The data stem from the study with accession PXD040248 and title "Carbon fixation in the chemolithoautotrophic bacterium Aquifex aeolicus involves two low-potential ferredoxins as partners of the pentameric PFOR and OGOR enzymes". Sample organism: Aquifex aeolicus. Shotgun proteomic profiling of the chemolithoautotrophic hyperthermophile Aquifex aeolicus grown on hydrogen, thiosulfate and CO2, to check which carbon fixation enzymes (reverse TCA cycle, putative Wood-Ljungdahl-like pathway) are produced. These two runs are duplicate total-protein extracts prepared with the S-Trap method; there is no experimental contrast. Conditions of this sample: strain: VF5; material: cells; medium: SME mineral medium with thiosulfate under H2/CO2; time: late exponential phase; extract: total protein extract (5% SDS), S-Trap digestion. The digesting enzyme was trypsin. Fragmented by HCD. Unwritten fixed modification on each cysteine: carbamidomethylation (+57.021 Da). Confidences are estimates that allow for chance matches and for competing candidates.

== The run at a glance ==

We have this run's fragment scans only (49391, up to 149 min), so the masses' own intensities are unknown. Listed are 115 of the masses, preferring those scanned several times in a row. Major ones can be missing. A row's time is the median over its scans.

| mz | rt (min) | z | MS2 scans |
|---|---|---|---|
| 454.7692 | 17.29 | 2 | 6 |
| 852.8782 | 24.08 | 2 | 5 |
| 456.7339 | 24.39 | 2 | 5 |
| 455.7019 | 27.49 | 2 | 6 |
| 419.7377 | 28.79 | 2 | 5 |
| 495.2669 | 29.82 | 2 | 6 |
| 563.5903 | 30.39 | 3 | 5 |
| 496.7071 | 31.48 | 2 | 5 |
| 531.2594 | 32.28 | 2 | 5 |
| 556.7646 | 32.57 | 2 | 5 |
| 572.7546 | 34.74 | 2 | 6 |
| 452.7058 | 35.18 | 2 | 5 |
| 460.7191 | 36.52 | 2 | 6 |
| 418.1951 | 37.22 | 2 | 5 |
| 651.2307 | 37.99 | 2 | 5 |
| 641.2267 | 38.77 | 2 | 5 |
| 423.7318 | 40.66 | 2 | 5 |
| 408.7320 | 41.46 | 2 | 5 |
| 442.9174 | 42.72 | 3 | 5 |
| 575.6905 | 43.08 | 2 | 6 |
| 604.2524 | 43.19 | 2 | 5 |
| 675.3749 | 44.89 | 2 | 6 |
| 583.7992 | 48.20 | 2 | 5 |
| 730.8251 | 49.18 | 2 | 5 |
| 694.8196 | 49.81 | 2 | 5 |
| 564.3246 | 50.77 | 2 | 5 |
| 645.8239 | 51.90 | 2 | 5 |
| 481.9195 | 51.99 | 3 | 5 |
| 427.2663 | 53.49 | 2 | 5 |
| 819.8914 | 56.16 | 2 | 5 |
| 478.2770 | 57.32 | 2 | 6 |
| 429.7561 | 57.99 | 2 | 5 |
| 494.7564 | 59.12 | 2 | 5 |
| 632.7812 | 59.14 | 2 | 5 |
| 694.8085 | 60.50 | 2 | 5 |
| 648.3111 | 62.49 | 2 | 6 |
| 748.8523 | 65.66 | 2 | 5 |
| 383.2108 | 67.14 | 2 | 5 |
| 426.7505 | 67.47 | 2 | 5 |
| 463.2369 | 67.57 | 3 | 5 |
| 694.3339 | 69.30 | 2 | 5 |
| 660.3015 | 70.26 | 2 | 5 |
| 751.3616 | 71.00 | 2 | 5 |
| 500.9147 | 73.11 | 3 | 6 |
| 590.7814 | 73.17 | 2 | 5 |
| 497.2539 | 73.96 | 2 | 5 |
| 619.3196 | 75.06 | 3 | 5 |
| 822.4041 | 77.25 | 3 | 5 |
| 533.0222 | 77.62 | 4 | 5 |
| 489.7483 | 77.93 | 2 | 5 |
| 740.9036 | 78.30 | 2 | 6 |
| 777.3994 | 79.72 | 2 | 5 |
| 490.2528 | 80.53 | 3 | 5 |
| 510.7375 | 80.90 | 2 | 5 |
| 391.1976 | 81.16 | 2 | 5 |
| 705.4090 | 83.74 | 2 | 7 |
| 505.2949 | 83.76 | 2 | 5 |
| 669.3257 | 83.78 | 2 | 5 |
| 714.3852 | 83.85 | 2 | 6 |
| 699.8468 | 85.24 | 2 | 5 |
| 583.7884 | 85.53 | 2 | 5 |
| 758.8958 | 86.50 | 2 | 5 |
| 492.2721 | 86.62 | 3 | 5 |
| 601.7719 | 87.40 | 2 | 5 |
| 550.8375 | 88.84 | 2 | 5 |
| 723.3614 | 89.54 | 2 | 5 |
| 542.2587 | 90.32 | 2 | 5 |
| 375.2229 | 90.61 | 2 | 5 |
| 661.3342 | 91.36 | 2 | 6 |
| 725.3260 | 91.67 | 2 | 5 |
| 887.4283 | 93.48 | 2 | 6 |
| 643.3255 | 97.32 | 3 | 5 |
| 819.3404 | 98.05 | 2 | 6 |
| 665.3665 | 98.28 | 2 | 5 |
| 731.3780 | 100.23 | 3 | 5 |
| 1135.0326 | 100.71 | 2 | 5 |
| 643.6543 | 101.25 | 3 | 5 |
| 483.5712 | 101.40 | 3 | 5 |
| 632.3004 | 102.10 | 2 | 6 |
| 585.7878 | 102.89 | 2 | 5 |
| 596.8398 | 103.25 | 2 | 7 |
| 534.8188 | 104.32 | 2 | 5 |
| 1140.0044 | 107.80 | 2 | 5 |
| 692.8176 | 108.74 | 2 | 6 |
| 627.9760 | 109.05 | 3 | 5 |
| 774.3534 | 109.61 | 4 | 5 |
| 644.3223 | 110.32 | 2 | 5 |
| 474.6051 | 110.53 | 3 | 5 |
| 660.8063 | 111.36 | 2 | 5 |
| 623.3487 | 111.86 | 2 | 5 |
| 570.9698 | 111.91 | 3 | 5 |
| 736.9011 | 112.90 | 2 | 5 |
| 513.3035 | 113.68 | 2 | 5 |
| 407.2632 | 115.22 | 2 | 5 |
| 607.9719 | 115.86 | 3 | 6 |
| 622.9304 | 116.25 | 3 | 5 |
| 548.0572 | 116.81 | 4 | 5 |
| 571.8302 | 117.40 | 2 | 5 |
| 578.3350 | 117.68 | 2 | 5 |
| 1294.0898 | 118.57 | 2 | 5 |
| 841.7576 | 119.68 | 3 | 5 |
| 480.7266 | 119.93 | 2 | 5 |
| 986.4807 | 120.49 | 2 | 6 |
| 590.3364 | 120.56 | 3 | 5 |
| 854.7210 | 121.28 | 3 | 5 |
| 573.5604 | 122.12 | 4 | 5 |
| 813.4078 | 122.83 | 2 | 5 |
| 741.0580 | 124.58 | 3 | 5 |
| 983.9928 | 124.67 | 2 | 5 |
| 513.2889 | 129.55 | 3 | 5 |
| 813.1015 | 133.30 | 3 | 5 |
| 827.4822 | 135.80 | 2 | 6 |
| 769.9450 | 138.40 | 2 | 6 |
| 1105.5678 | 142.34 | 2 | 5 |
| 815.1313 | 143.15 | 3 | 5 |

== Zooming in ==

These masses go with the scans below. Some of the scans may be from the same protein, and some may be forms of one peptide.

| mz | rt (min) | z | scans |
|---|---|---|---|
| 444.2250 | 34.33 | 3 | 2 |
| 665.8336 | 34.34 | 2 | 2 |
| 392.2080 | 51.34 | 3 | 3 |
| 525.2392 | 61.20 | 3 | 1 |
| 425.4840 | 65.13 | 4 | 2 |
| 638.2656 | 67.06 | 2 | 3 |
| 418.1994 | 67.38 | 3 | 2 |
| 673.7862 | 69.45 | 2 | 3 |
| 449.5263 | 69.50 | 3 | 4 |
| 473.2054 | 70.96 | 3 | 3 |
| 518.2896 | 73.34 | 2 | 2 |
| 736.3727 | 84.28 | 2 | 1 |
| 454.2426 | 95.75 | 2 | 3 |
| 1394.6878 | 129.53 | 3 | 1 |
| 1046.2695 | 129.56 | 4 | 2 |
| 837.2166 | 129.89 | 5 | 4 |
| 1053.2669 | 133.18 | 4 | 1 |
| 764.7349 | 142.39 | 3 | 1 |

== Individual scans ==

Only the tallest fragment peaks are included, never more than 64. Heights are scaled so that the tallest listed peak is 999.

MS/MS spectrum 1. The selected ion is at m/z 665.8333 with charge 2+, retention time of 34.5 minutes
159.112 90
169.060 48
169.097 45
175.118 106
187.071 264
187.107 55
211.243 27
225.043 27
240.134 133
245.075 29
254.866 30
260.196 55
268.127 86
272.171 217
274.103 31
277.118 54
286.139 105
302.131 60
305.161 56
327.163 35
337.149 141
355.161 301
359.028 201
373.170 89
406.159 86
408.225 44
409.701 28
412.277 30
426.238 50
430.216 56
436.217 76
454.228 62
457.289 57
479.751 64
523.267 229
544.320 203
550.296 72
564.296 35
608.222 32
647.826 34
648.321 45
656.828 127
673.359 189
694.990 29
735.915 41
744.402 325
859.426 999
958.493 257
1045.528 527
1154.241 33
Explained peaks: {"175.12": "y1", "272.17": "y2", "457.29": "y4", "544.32": "y5", "673.36": "y6", "744.40": "y7", "859.43": "y8", "430.22": "y8++", "958.49": "y9", "479.75": "y9++", "1045.53": "y10", "523.27": "y10++", "187.07": "b2", "286.14": "b3", "373.17": "b4", "169.06": "b2-H2O", "268.13": "b3-H2O", "355.16": "b4-H2O", "454.23": "b5-H2O", "656.83": "p-H2O++", "159.11": "internal VS-CO", "169.10": "internal VS-H2O", "187.11": "internal VS", "274.10": "internal ESG"}
Candidate peptides:
1. EGVSVDAESGKPR (99%)
From: Pyruvate carboxylase c-terminal domain (pycA, O67484)

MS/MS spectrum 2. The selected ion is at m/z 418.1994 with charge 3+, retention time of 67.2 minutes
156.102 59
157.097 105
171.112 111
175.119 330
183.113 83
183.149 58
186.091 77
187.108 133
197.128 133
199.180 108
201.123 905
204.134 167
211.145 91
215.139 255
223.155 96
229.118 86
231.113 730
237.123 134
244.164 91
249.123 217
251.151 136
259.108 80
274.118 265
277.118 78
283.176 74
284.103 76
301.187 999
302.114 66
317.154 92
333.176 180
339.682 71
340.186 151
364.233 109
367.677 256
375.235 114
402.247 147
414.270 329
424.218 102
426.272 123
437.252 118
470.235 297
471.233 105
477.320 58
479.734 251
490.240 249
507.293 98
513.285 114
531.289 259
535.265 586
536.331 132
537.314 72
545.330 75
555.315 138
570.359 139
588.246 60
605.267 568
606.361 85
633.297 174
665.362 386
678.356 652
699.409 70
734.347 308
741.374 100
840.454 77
Explained peaks: {"333.18": "y3", "470.24": "y4", "633.30": "y5", "317.15": "y5++", "734.35": "y6", "367.68": "y6++", "424.22": "y7++", "277.12": "b2", "479.73": "y8-H2O++", "259.11": "b2-H2O", "249.12": "a2"}
Candidate peptides:
1. EFELTYHGEK (98%)
From: Pyruvate carboxylase c-terminal domain (pycA, O67484)

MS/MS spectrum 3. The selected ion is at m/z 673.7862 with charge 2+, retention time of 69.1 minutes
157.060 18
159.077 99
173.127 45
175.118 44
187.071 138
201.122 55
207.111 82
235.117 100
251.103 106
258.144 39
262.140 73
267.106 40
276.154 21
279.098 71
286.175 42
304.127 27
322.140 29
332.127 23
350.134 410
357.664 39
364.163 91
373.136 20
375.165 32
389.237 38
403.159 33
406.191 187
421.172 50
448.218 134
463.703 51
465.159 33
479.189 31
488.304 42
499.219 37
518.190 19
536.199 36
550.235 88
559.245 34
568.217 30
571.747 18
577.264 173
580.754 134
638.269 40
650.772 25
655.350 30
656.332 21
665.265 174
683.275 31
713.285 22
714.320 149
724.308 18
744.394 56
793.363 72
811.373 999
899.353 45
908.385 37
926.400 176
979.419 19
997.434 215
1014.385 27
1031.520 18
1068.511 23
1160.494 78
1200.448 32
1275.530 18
Explained peaks: {"262.14": "y2", "448.22": "y3", "577.26": "y4", "714.32": "y5", "357.66": "y5++", "811.37": "y6", "406.19": "y6++", "926.40": "y7", "463.70": "y7++", "997.43": "y8", "499.22": "y8++", "1160.49": "y9", "580.75": "y9++", "1275.53": "y10", "638.27": "y10++", "187.07": "b2", "350.13": "b3", "421.17": "b4", "536.20": "b5", "899.35": "b8", "1200.45": "b10", "559.25": "y4-H2O", "793.36": "y6-H2O", "908.39": "y7-H2O", "979.42": "y8-H2O", "571.75": "y9-H2O++", "332.13": "b3-H2O", "403.16": "b4-H2O", "518.19": "b5-H2O", "159.08": "a2", "322.14": "a3", "235.12": "internal PH", "251.10": "internal DY-CO", "279.10": "internal DY", "364.16": "internal PHE", "465.16": "internal DYAD", "479.19": "internal DPHE", "568.22": "internal HEWD", "665.27": "internal PHEWD"}
Candidate peptides:
1. ADYADPHEWDK (99%)
From: Pyruvate carboxylase c-terminal domain (pycA, O67484)

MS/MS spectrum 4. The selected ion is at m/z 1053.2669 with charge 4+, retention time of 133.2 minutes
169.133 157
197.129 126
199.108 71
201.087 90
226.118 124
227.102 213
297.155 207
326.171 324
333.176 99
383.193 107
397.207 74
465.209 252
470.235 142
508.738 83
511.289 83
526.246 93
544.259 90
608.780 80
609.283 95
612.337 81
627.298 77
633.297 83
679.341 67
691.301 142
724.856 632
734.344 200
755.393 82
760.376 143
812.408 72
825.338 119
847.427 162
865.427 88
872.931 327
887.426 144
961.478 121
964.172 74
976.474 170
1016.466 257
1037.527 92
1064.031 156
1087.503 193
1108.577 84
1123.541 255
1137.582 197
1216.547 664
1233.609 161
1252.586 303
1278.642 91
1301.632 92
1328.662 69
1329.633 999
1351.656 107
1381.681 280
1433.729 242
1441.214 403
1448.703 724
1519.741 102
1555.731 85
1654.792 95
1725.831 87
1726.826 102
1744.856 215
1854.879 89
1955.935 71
Explained peaks: no ion series assigned
Candidate peptides: unassigned

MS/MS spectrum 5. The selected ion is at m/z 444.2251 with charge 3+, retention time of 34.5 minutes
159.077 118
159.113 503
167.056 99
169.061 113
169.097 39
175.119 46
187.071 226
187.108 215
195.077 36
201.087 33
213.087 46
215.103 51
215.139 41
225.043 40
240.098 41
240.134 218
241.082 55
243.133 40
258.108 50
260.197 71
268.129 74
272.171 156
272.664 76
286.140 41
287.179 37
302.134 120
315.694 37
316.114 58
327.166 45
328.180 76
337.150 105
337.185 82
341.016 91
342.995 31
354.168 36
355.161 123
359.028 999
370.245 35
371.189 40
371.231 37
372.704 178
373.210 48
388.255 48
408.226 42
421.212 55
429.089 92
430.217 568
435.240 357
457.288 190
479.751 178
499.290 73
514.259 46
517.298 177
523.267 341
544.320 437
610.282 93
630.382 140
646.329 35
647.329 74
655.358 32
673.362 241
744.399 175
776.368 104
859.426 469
Same neutral mass as scan 1, at another charge and at about the same time. The peaks in common include that scan's y4, y5, y6, y7, y8, y8++, y9++ and y10++.
Explained peaks: {"175.12": "y1", "272.17": "y2", "457.29": "y4", "544.32": "y5", "272.66": "y5++", "673.36": "y6", "337.19": "y6++", "744.40": "y7", "372.70": "y7++", "859.43": "y8", "430.22": "y8++", "479.75": "y9++", "523.27": "y10++", "187.07": "b2", "286.14": "b3", "655.36": "y6-H2O", "328.18": "y6-H2O++", "421.21": "y8-H2O++", "514.26": "y10-H2O++", "169.06": "b2-H2O", "268.13": "b3-H2O", "355.16": "b4-H2O", "159.08": "a2", "159.11": "internal VS-CO", "169.10": "internal VS-H2O", "187.11": "internal VS", "201.09": "internal AE", "215.10": "internal VD", "302.13": "internal SVD", "316.11": "internal DAE"}
Candidate peptides:
1. EGVSVDAESGKPR (99%)
From: Pyruvate carboxylase c-terminal domain (pycA, O67484)

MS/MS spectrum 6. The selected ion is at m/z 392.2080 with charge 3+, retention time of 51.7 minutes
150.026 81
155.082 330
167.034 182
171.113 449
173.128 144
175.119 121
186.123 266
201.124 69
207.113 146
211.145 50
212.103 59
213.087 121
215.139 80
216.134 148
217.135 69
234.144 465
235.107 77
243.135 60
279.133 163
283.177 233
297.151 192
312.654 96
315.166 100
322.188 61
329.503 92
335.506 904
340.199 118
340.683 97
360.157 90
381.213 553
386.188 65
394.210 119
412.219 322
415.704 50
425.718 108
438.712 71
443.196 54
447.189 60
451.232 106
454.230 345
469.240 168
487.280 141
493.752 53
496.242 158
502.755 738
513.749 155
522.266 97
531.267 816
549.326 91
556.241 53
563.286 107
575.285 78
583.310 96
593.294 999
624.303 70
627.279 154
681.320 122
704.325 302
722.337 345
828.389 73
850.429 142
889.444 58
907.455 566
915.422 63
Explained peaks: {"234.14": "y2", "381.21": "y3", "496.24": "y4", "593.29": "y5", "297.15": "y5++", "722.34": "y6", "850.43": "y7", "425.72": "y7++", "907.46": "y8", "454.23": "y8++", "502.76": "y9++", "335.51": "y9+++", "531.27": "y10++", "171.11": "b2", "216.13": "y2-H2O", "575.29": "y5-H2O", "704.33": "y6-H2O", "889.44": "y8-H2O", "493.75": "y9-H2O++", "522.27": "y10-H2O++", "155.08": "internal GP", "186.12": "internal GK", "207.11": "internal FS-CO", "212.10": "internal GPG", "213.09": "internal PD", "235.11": "internal FS", "283.18": "internal PGK", "315.17": "internal GKE", "340.20": "internal GPGK", "360.16": "internal PDF", "412.22": "internal PGKE", "447.19": "internal PDFS", "624.30": "internal PGKEPD"}
Candidate peptides:
1. LGPGKEPDFSK (99%)
From: Pyruvate carboxylase c-terminal domain (pycA, O67484)

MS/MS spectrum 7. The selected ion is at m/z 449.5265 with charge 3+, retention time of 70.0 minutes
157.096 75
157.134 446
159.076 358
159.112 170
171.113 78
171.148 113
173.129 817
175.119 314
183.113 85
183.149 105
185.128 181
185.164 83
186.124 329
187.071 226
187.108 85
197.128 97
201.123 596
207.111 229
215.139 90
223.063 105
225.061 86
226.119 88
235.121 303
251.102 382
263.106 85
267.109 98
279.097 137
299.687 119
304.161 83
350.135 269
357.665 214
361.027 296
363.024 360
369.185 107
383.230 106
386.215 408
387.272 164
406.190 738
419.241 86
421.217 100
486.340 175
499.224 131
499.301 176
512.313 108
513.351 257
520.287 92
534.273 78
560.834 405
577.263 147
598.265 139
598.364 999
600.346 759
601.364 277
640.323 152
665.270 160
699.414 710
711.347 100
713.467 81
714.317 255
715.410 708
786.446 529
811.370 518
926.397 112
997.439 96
Same neutral mass as scan 3, in a different charge state. The peaks in common include scan 3's y4, y5, y5++, y6, y6++, y7, y8 and y8++.
Explained peaks: {"577.26": "y4", "714.32": "y5", "357.67": "y5++", "811.37": "y6", "406.19": "y6++", "926.40": "y7", "997.44": "y8", "499.22": "y8++", "187.07": "b2", "350.14": "b3", "159.08": "a2"}
Candidate peptides:
1. ADYADPHEWDK (99%)
From: Pyruvate carboxylase c-terminal domain (pycA, O67484)

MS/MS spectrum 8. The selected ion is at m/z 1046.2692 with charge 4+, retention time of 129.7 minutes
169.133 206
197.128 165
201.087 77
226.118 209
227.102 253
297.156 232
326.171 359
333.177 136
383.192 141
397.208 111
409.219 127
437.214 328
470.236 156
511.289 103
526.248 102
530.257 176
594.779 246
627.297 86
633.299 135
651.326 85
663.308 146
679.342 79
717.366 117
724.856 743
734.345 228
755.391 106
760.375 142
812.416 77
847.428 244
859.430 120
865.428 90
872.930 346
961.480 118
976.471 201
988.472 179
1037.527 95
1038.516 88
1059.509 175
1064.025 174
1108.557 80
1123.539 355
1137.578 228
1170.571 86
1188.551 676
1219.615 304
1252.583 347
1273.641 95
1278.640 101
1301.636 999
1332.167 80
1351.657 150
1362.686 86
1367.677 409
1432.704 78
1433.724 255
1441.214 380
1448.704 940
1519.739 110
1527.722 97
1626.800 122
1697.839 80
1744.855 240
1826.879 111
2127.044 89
Against scan 2, the neutral mass is about 2929.47 Da heavier. The peaks in common include scan 2's y3, y4, y5 and y6.
Explained peaks: {"333.18": "y3", "470.24": "y4", "633.30": "y5", "734.35": "y6", "847.43": "y7", "976.47": "y8", "1123.54": "y9", "1252.58": "y10", "1351.66": "y11", "1448.70": "y12", "724.86": "y12++", "1519.74": "y13", "1744.86": "y16", "872.93": "y16++", "2127.04": "y20", "1064.03": "y20++", "1278.64": "y24++", "1441.21": "y27++", "1108.56": "y31+++", "437.21": "b4", "663.31": "b6", "859.43": "b8", "988.47": "b9", "1059.51": "b10", "530.26": "b10++", "1188.55": "b11", "594.78": "b11++", "1301.64": "b12", "651.33": "b12++", "1527.72": "b14", "1626.80": "b15", "1697.84": "b16", "1826.88": "b17", "1219.62": "b23++", "1332.17": "b26++", "1367.68": "b27++", "1432.70": "y27-NH3++", "409.22": "a4", "1273.64": "a12", "169.13": "internal PV-CO", "197.13": "internal PV", "201.09": "internal EA", "226.12": "internal PGA", "227.10": "internal PE", "297.16": "internal PGAA", "326.17": "internal EPV", "383.19": "internal PGEV", "397.21": "internal PVEA", "526.25": "internal PVEAE", "627.30": "internal PEVAET"}
Candidate peptides:
1. GELHPEPVEAELPEVAETKPGEVPGAAPVEFELTYHGEK (99%)
From: Pyruvate carboxylase c-terminal domain (pycA, O67484)

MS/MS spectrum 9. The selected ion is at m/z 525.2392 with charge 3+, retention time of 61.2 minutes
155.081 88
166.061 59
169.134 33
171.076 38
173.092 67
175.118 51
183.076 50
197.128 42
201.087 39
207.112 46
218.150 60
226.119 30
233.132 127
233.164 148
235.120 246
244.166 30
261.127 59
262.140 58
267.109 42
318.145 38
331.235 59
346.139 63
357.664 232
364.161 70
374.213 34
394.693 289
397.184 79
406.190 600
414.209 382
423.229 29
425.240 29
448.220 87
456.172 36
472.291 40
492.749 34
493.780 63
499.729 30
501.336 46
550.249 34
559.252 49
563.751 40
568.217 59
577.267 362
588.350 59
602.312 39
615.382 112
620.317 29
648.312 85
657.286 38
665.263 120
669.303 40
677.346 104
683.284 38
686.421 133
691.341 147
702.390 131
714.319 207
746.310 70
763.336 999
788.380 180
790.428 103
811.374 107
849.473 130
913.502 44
Against scan 3, this peptide measures about 227.14 Da heavier. The peaks in common include scan 3's y2, y3, y5, y5++, y6 and y6++. Moved by the same mass: that scan's b2 to 414.21 (b4 here), b3 to 577.27 (b5 here), b4 to 648.31 (b6 here), b5 to 763.34 (b7 here).
Explained peaks: {"262.14": "y2", "448.22": "y3", "714.32": "y5", "357.66": "y5++", "811.37": "y6", "406.19": "y6++", "414.21": "b4", "577.27": "b5", "648.31": "b6", "763.34": "b7", "563.75": "b10++", "559.25": "y4-H2O", "397.18": "b4-NH3", "746.31": "b7-NH3", "620.32": "a6", "235.12": "internal PH", "267.11": "internal HE", "364.16": "internal PHE", "568.22": "internal HEWD", "665.26": "internal PHEWD"}
Candidate peptides:
1. RAADYADPHEWDK (99%)
From: Pyruvate carboxylase c-terminal domain (pycA, O67484)

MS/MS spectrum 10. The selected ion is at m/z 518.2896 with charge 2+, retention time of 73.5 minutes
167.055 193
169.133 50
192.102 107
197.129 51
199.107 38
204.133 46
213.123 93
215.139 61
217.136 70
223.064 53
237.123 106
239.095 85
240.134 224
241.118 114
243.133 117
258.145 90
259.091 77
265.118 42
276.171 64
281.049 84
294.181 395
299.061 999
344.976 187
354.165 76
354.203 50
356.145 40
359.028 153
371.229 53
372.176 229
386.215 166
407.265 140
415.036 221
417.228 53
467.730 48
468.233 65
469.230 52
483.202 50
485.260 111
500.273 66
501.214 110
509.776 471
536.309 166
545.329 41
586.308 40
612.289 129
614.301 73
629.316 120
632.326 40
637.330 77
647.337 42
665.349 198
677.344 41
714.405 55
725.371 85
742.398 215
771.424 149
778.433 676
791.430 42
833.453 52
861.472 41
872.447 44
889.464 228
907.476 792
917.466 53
Explained peaks: {"294.18": "y2", "407.27": "y3", "536.31": "y4", "665.35": "y5", "778.43": "y6", "907.48": "y7", "258.15": "b2", "371.23": "b3", "500.27": "b4", "629.32": "b5", "742.40": "b6", "889.46": "b7", "276.17": "y2-H2O", "647.34": "y5-H2O", "240.13": "b2-H2O", "241.12": "b2-NH3", "354.20": "b3-NH3", "612.29": "b5-NH3", "725.37": "b6-NH3", "872.45": "b7-NH3", "714.41": "a6", "861.47": "a7", "509.78": "p-NH3++", "215.14": "internal EL-CO", "243.13": "internal EL", "259.09": "internal EE", "354.17": "internal ELE-H2O", "372.18": "internal ELE", "485.26": "internal LEEL"}
Candidate peptides:
1. KELEELFK (99%)
From: Pyruvate carboxylase c-terminal domain (pycA, O67484)

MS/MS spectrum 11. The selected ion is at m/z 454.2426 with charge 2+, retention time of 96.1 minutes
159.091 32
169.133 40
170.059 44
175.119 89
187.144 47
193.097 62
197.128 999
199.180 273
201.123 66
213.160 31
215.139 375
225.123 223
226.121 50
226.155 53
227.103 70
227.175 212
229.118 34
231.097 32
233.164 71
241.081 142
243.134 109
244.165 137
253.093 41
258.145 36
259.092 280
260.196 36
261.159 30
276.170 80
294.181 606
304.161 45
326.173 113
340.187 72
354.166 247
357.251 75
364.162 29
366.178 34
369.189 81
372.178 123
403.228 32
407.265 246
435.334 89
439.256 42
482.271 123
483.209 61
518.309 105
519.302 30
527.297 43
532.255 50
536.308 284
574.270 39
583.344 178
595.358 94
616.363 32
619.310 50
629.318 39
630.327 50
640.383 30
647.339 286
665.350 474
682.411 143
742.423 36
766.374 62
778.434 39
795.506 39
Relative to scan 10, this peptide measures about 128.09 Da lighter. The peaks in common include scan 10's y2, y3, y4, y5 and y6. Moved by the same mass: scan 10's b3 to 243.13 (b2 here), b4 to 372.18 (b3 here).
Explained peaks: {"294.18": "y2", "407.27": "y3", "536.31": "y4", "665.35": "y5", "778.43": "y6", "243.13": "b2", "372.18": "b3", "276.17": "y2-H2O", "647.34": "y5-H2O", "225.12": "b2-H2O", "354.17": "b3-H2O", "483.21": "b4-H2O", "215.14": "a2"}
Candidate peptides:
1. ELEELFK (99%)
From: Pyruvate carboxylase c-terminal domain (pycA, O67484)

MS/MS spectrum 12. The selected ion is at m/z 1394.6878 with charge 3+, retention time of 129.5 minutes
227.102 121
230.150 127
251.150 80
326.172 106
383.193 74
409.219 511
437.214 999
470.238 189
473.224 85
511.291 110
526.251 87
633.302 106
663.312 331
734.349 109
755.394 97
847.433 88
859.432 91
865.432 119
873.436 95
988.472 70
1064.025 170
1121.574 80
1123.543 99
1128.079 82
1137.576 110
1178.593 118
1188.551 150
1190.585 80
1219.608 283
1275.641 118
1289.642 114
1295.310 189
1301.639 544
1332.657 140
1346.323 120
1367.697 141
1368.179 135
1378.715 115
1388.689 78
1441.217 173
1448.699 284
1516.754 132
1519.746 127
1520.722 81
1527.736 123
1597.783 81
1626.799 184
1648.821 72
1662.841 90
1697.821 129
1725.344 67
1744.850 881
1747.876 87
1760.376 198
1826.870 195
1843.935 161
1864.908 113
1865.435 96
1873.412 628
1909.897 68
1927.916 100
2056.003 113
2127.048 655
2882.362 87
Same neutral mass as scan 8, at another charge and at about the same time. Shared peaks include that scan's y7, y9, y12, y13, y16, y20, y20++ and y27++.
Explained peaks: {"470.24": "y4", "633.30": "y5", "734.35": "y6", "847.43": "y7", "1123.54": "y9", "1448.70": "y12", "1519.75": "y13", "1744.85": "y16", "1843.94": "y17", "2127.05": "y20", "1064.03": "y20++", "1128.08": "y21++", "1178.59": "y22++", "1441.22": "y27++", "1597.78": "y30++", "1760.38": "y33++", "1873.41": "y35++", "437.21": "b4", "663.31": "b6", "859.43": "b8", "988.47": "b9", "1188.55": "b11", "1301.64": "b12", "1527.74": "b14", "1626.80": "b15", "1697.82": "b16", "1826.87": "b17", "1927.92": "b18", "2056.00": "b19", "1219.61": "b23++", "1367.70": "b27++", "1864.91": "y35-NH3++", "1909.90": "b18-H2O", "409.22": "a4", "1388.69": "p-H2O+++", "227.10": "internal PE", "230.15": "internal TK", "251.15": "internal LH", "326.17": "internal EPV", "383.19": "internal PGEV", "526.25": "internal PVEAE"}
Candidate peptides:
1. GELHPEPVEAELPEVAETKPGEVPGAAPVEFELTYHGEK (99%)
From: Pyruvate carboxylase c-terminal domain (pycA, O67484)

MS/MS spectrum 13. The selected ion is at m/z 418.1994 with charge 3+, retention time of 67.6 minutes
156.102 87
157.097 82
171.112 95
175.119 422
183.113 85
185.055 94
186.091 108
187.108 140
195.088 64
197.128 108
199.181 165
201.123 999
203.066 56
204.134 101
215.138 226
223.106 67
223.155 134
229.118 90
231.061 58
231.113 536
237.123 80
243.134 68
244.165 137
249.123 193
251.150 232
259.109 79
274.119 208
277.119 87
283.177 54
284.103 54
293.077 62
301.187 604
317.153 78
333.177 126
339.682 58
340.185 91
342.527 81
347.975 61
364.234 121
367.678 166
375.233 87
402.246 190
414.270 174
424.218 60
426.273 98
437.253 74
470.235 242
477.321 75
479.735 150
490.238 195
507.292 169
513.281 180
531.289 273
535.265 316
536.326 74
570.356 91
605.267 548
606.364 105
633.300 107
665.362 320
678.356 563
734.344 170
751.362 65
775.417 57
The same precursor as scan 2 and at about the same time. The peaks in common include that scan's b2, y3, y4, y5, y5++, y6, y6++ and y7++.
Explained peaks: {"333.18": "y3", "470.24": "y4", "633.30": "y5", "317.15": "y5++", "734.34": "y6", "367.68": "y6++", "424.22": "y7++", "277.12": "b2", "479.74": "y8-H2O++", "259.11": "b2-H2O", "249.12": "a2"}
Candidate peptides:
1. EFELTYHGEK (90%)
From: Pyruvate carboxylase c-terminal domain (pycA, O67484)

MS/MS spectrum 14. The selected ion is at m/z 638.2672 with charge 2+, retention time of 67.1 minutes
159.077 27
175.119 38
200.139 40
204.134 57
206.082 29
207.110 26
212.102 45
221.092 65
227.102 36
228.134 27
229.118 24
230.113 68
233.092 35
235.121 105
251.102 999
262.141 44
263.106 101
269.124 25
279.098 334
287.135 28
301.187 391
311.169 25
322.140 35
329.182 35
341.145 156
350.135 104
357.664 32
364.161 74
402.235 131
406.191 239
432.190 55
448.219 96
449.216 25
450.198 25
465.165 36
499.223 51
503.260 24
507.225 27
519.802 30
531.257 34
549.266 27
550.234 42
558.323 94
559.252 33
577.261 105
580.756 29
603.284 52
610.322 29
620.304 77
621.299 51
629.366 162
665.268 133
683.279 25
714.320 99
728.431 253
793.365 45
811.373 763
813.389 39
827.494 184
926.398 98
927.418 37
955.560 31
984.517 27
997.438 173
Relative to scan 7, the neutral mass is about 71.04 Da lighter. The peaks in common include scan 7's y4, y5, y5++, y6, y6++, y7, y8 and y8++. Shifted by that mass: scan 7's b3 to 279.10 (b2 here).
Explained peaks: {"262.14": "y2", "448.22": "y3", "577.26": "y4", "714.32": "y5", "357.66": "y5++", "811.37": "y6", "406.19": "y6++", "926.40": "y7", "997.44": "y8", "499.22": "y8++", "580.76": "y9++", "279.10": "b2", "350.14": "b3", "465.17": "b4", "559.25": "y4-H2O", "793.37": "y6-H2O", "251.10": "a2", "322.14": "a3", "235.12": "internal PH", "364.16": "internal PHE", "665.27": "internal PHEWD"}
Candidate peptides:
1. DYADPHEWDK (99%)
From: Pyruvate carboxylase c-terminal domain (pycA, O67484)

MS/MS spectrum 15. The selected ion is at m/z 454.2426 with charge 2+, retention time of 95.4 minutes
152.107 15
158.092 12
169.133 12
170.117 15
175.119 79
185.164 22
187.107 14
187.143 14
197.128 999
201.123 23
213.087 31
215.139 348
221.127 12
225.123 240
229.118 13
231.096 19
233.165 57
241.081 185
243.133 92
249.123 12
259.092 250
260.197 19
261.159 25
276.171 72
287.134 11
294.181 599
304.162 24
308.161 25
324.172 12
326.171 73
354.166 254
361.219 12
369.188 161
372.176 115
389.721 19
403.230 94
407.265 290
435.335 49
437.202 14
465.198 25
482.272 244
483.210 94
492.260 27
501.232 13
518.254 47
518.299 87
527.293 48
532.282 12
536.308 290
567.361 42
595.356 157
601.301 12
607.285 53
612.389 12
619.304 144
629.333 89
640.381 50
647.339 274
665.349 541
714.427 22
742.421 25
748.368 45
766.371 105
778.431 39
The same precursor as scan 11. The peaks in common include scan 11's b2, b3, y2, y3, y4, y5 and y6.
Explained peaks: {"294.18": "y2", "407.27": "y3", "536.31": "y4", "665.35": "y5", "778.43": "y6", "389.72": "y6++", "243.13": "b2", "372.18": "b3", "276.17": "y2-H2O", "518.30": "y4-H2O", "647.34": "y5-H2O", "324.17": "y5-H2O++", "225.12": "b2-H2O", "354.17": "b3-H2O", "483.21": "b4-H2O", "215.14": "a2", "231.10": "internal EE-CO", "233.17": "internal LF-CO", "241.08": "internal EE-H2O", "259.09": "internal EE", "261.16": "internal LF"}
Candidate peptides:
1. ELEELFK (99%)
From: Pyruvate carboxylase c-terminal domain (pycA, O67484)

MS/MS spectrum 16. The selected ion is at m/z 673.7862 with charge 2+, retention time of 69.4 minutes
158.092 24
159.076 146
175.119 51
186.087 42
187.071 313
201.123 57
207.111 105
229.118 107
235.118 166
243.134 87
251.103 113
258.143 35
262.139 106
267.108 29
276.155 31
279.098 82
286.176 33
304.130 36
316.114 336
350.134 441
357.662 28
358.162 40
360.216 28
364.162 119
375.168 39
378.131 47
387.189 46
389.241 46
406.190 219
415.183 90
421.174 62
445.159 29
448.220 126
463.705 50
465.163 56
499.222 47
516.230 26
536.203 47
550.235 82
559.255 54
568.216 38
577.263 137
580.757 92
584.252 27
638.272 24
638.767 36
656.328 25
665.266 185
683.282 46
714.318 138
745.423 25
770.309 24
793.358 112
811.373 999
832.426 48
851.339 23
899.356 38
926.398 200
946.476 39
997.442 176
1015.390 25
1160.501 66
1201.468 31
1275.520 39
Same precursor as scan 3 and at about the same time. Shared peaks include that scan's y7, y7++, y8, y8++, y9, y9++, y10 and y10++.
Explained peaks: {"262.14": "y2", "448.22": "y3", "577.26": "y4", "714.32": "y5", "357.66": "y5++", "811.37": "y6", "406.19": "y6++", "926.40": "y7", "463.71": "y7++", "997.44": "y8", "499.22": "y8++", "1160.50": "y9", "580.76": "y9++", "1275.52": "y10", "638.27": "y10++", "187.07": "b2", "350.13": "b3", "421.17": "b4", "536.20": "b5", "770.31": "b7", "899.36": "b8", "559.26": "y4-H2O", "793.36": "y6-H2O", "159.08": "a2", "665.27": "p-NH3++", "235.12": "internal PH", "251.10": "internal DY-CO", "267.11": "internal HE", "279.10": "internal DY", "364.16": "internal PHE", "465.16": "internal DYAD", "568.22": "internal HEWD"}
Candidate peptides:
1. ADYADPHEWDK (99%)
From: Pyruvate carboxylase c-terminal domain (pycA, O67484)

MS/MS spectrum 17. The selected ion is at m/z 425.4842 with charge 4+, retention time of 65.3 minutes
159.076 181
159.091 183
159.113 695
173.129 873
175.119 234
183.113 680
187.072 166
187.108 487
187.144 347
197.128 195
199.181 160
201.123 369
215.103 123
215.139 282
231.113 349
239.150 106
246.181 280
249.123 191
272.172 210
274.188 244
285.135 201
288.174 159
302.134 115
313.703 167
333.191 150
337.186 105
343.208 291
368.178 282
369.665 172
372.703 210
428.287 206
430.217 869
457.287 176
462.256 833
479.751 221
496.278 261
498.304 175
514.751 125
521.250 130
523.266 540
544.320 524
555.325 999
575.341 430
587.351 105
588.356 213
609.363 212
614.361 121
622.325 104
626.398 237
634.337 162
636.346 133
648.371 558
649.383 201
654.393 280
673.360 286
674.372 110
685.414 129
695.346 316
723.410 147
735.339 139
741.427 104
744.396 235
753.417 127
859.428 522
Compared with scan 5, the neutral mass is about 368.25 Da heavier. Recurring here: scan 5's y6, y6++, y7, y7++, y8, y8++, y9++ and y10++. Shifted by that mass: scan 5's b2 to 555.33 (b5 here), b3 to 654.39 (b6 here).
Explained peaks: {"175.12": "y1", "272.17": "y2", "457.29": "y4", "544.32": "y5", "673.36": "y6", "337.19": "y6++", "744.40": "y7", "372.70": "y7++", "859.43": "y8", "430.22": "y8++", "479.75": "y9++", "523.27": "y10++", "498.30": "b4", "555.33": "b5", "654.39": "b6", "741.43": "b7", "514.75": "y10-NH3++", "239.15": "b2-NH3", "723.41": "b7-H2O", "626.40": "a6", "302.13": "internal SVD"}
Candidate peptides:
1. VRIEGVSVDAESGKPR (99%)
From: Pyruvate carboxylase c-terminal domain (pycA, O67484)

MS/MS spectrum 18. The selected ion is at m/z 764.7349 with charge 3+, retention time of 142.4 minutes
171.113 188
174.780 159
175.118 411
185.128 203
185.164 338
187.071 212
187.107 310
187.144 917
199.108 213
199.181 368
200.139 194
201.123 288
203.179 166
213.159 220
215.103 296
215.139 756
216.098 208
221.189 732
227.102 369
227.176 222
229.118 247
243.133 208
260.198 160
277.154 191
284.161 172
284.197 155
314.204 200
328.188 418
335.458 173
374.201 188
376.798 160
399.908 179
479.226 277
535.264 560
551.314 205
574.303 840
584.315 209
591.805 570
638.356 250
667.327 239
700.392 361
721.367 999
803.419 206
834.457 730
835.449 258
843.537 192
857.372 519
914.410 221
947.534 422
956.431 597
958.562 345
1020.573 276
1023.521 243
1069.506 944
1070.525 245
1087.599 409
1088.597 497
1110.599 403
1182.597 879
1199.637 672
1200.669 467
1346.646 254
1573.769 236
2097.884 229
Explained peaks: {"574.30": "y5", "721.37": "y6", "834.46": "y7", "947.53": "y8", "1110.60": "y9", "857.37": "b7", "956.43": "b8", "1069.51": "b9", "535.26": "b9++", "1182.60": "b10", "591.81": "b10++", "200.14": "y2-H2O", "201.12": "y2-NH3"}
Candidate peptides:
1. REPTDEEVLLYILFPMQAK (90%)
From: Pyruvate carboxylase c-terminal domain (pycA, O67484)

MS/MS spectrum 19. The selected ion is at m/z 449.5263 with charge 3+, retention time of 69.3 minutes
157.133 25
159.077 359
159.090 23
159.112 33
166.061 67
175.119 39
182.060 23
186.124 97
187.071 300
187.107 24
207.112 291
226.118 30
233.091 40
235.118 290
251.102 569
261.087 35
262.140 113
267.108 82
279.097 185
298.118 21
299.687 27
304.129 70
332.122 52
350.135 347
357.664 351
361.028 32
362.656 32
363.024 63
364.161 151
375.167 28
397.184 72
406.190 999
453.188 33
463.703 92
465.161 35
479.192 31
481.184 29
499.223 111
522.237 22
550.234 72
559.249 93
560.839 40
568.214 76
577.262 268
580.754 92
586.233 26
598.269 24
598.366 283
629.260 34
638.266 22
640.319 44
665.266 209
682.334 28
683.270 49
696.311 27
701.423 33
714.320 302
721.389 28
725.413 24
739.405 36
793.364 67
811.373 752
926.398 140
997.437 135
The same precursor as scan 7. Shared peaks include scan 7's y4, y5, y5++, y6, y6++, y7, y8 and y8++.
Explained peaks: {"262.14": "y2", "577.26": "y4", "714.32": "y5", "357.66": "y5++", "811.37": "y6", "406.19": "y6++", "926.40": "y7", "463.70": "y7++", "997.44": "y8", "499.22": "y8++", "580.75": "y9++", "638.27": "y10++", "187.07": "b2", "350.14": "b3", "559.25": "y4-H2O", "696.31": "y5-H2O", "793.36": "y6-H2O", "397.18": "y6-H2O++", "629.26": "y10-H2O++", "332.12": "b3-H2O", "159.08": "a2", "235.12": "internal PH", "251.10": "internal DY-CO", "267.11": "internal HE", "279.10": "internal DY", "364.16": "internal PHE", "453.19": "internal HEW", "465.16": "internal DYAD", "479.19": "internal DPHE", "568.21": "internal HEWD", "665.27": "internal PHEWD", "159.09": "W immonium"}
Candidate peptides:
1. ADYADPHEWDK (99%)
From: Pyruvate carboxylase c-terminal domain (pycA, O67484)

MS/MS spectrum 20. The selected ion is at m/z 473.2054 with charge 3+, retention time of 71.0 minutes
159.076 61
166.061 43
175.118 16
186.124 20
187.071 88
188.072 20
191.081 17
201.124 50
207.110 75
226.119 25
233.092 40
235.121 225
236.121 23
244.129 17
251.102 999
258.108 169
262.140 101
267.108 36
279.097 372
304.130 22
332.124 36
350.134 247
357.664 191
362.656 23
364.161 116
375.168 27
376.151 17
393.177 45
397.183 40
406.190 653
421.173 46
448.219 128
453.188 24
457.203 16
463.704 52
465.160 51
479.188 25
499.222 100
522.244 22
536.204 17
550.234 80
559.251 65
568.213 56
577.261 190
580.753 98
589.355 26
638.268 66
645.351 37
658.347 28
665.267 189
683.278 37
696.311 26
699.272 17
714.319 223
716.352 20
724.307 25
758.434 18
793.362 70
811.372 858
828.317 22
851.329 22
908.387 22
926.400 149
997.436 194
Compared with scan 3, the neutral mass is about 71.04 Da heavier. The peaks in common include that scan's y6, y6++, y7, y7++, y8, y8++, y9++ and y10++. Shifted by that mass: scan 3's b2 to 258.11 (b3 here), b3 to 421.17 (b4 here).
Explained peaks: {"262.14": "y2", "448.22": "y3", "577.26": "y4", "714.32": "y5", "357.66": "y5++", "811.37": "y6", "406.19": "y6++", "926.40": "y7", "463.70": "y7++", "997.44": "y8", "499.22": "y8++", "580.75": "y9++", "638.27": "y10++", "258.11": "b3", "421.17": "b4", "244.13": "y2-H2O", "559.25": "y4-H2O", "696.31": "y5-H2O", "793.36": "y6-H2O", "397.18": "y6-H2O++", "908.39": "y7-H2O", "665.27": "y11-NH3++", "393.18": "a4", "159.08": "internal AD-CO", "187.07": "internal AD", "235.12": "internal PH", "251.10": "internal DY-CO", "267.11": "internal HE", "279.10": "internal DY", "350.13": "internal ADY", "364.16": "internal PHE", "453.19": "internal HEW", "465.16": "internal DYAD", "479.19": "internal DPHE", "568.21": "internal HEWD"}
Candidate peptides:
1. AADYADPHEWDK (99%)
From: Pyruvate carboxylase c-terminal domain (pycA, O67484)

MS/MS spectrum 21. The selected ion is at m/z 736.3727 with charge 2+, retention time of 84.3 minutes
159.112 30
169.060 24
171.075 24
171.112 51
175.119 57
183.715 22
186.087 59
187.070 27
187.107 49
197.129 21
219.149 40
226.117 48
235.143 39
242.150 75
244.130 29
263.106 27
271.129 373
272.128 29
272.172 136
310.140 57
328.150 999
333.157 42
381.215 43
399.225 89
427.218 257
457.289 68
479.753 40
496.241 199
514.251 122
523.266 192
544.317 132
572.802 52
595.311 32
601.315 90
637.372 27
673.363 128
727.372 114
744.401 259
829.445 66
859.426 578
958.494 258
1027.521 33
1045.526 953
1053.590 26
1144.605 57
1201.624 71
Relative to scan 5, this peptide measures about 141.08 Da heavier. Recurring here: that scan's y2, y4, y5, y6, y7, y8, y9++ and y10++. Shifted by that mass: that scan's b2 to 328.15 (b3 here), b3 to 427.22 (b4 here).
Explained peaks: {"175.12": "y1", "272.17": "y2", "457.29": "y4", "544.32": "y5", "673.36": "y6", "744.40": "y7", "859.43": "y8", "958.49": "y9", "479.75": "y9++", "1045.53": "y10", "523.27": "y10++", "1144.61": "y11", "572.80": "y11++", "1201.62": "y12", "601.32": "y12++", "271.13": "b2", "328.15": "b3", "427.22": "b4", "514.25": "b5", "1027.52": "y10-H2O", "310.14": "b3-H2O", "496.24": "b5-H2O", "595.31": "b6-H2O", "399.23": "a4", "727.37": "p-H2O++", "159.11": "internal VS-CO", "169.06": "internal EG-H2O", "187.07": "internal EG", "187.11": "internal VS", "226.12": "internal GVS-H2O", "244.13": "internal GVS"}
Candidate peptides:
1. (fo)-IEGVSVDAESGKPR (90%)
From: Pyruvate carboxylase c-terminal domain (pycA, O67484)

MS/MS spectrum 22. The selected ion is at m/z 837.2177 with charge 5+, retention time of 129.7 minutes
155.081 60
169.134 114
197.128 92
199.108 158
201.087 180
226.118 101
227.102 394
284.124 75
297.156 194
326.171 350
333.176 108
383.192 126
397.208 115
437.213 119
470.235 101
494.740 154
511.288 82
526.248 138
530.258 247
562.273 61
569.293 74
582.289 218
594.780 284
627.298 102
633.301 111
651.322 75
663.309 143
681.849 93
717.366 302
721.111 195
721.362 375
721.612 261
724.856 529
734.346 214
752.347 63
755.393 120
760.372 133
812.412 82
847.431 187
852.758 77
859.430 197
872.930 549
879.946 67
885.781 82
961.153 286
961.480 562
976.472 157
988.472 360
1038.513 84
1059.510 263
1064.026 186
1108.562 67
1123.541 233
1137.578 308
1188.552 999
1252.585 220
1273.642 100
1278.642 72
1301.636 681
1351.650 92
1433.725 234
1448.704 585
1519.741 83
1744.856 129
Same neutral mass as scan 8, at another charge and at about the same time. Shared peaks include that scan's y11, y12, y12++, y13, y16, y16++, y20++ and y24++.
Explained peaks: {"333.18": "y3", "470.24": "y4", "633.30": "y5", "734.35": "y6", "847.43": "y7", "976.47": "y8", "1123.54": "y9", "562.27": "y9++", "1252.59": "y10", "1351.65": "y11", "1448.70": "y12", "724.86": "y12++", "1519.74": "y13", "1744.86": "y16", "872.93": "y16++", "582.29": "y16+++", "1064.03": "y20++", "1278.64": "y24++", "852.76": "y24+++", "885.78": "y25+++", "961.15": "y27+++", "437.21": "b4", "663.31": "b6", "859.43": "b8", "988.47": "b9", "494.74": "b9++", "1059.51": "b10", "530.26": "b10++", "1188.55": "b11", "594.78": "b11++", "1301.64": "b12", "651.32": "b12++", "1273.64": "a12", "155.08": "internal PG", "169.13": "internal PV-CO", "197.13": "internal PV", "199.11": "internal PE-CO", "201.09": "internal EA", "226.12": "internal PGA", "227.10": "internal PE", "284.12": "internal PGE", "297.16": "internal PGAA", "326.17": "internal EPV", "383.19": "internal PGEV", "397.21": "internal PVEA", "526.25": "internal PVEAE", "627.30": "internal PEVAET", "961.48": "y27+++ iso1"}
Candidate peptides:
1. GELHPEPVEAELPEVAETKPGEVPGAAPVEFELTYHGEK (99%)
From: Pyruvate carboxylase c-terminal domain (pycA, O67484)

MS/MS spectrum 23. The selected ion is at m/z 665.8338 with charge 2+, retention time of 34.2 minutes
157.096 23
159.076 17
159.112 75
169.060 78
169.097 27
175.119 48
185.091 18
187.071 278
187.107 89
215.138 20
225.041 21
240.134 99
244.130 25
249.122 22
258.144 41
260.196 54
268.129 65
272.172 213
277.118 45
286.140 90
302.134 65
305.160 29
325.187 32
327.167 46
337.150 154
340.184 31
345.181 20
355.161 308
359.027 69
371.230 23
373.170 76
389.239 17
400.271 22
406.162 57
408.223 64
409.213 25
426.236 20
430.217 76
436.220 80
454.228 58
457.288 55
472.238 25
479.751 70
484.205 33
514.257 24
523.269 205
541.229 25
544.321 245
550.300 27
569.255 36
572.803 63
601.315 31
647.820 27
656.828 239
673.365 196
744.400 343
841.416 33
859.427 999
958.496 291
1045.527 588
Same neutral mass as scan 5, in a different charge state and at about the same time. Recurring here: that scan's y4, y5, y6, y7, y8, y8++, y9++ and y10++.
Explained peaks: {"175.12": "y1", "272.17": "y2", "400.27": "y3", "457.29": "y4", "544.32": "y5", "673.37": "y6", "744.40": "y7", "859.43": "y8", "430.22": "y8++", "958.50": "y9", "479.75": "y9++", "1045.53": "y10", "523.27": "y10++", "572.80": "y11++", "601.32": "y12++", "187.07": "b2", "286.14": "b3", "373.17": "b4", "472.24": "b5", "841.42": "y8-H2O", "514.26": "y10-H2O++", "169.06": "b2-H2O", "268.13": "b3-H2O", "355.16": "b4-H2O", "454.23": "b5-H2O", "569.26": "b6-H2O", "159.08": "a2", "258.14": "a3", "656.83": "p-H2O++", "157.10": "internal GV", "159.11": "internal VS-CO", "169.10": "internal VS-H2O", "187.11": "internal VS", "244.13": "internal GVS", "302.13": "internal SVD"}
Candidate peptides:
1. EGVSVDAESGKPR (99%)
From: Pyruvate carboxylase c-terminal domain (pycA, O67484)

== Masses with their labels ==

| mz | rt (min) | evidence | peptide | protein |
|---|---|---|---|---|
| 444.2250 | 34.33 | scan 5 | EGVSVDAESGKPR | pycA |
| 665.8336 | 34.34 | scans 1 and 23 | EGVSVDAESGKPR | pycA |
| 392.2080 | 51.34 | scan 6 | LGPGKEPDFSK | pycA |
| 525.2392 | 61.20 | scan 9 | RAADYADPHEWDK | pycA |
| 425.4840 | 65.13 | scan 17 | VRIEGVSVDAESGKPR | pycA |
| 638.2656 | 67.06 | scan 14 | DYADPHEWDK | pycA |
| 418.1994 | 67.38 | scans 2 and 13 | EFELTYHGEK | pycA |
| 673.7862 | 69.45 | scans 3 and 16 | ADYADPHEWDK | pycA |
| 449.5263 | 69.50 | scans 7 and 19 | ADYADPHEWDK | pycA |
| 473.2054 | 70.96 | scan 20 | AADYADPHEWDK | pycA |
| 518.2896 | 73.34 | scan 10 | KELEELFK | pycA |
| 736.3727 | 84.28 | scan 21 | (fo)-IEGVSVDAESGKPR | pycA |
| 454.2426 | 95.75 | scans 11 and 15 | ELEELFK | pycA |
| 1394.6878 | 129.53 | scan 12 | GELHPEPVEAELPEVAETKPGEVPGAAPVEFELTYHGEK | pycA |
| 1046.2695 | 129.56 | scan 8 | GELHPEPVEAELPEVAETKPGEVPGAAPVEFELTYHGEK | pycA |
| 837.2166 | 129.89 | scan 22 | GELHPEPVEAELPEVAETKPGEVPGAAPVEFELTYHGEK | pycA |
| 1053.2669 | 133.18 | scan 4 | unknown | - |
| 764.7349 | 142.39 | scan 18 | REPTDEEVLLYILFPMQAK | pycA |

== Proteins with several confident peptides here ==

- Scans 1, 2, 3, 5, 6, 7, 8, 9, 10, 11, 12, 13, 14, 15, 16, 17, 18, 19, 20, 21, 22 and 23: 13 peptides of Pyruvate carboxylase c-terminal domain (pycA, O67484). These scans cover residues 414-437, 440-466, 475-513 and 516-531 of its 655 residues.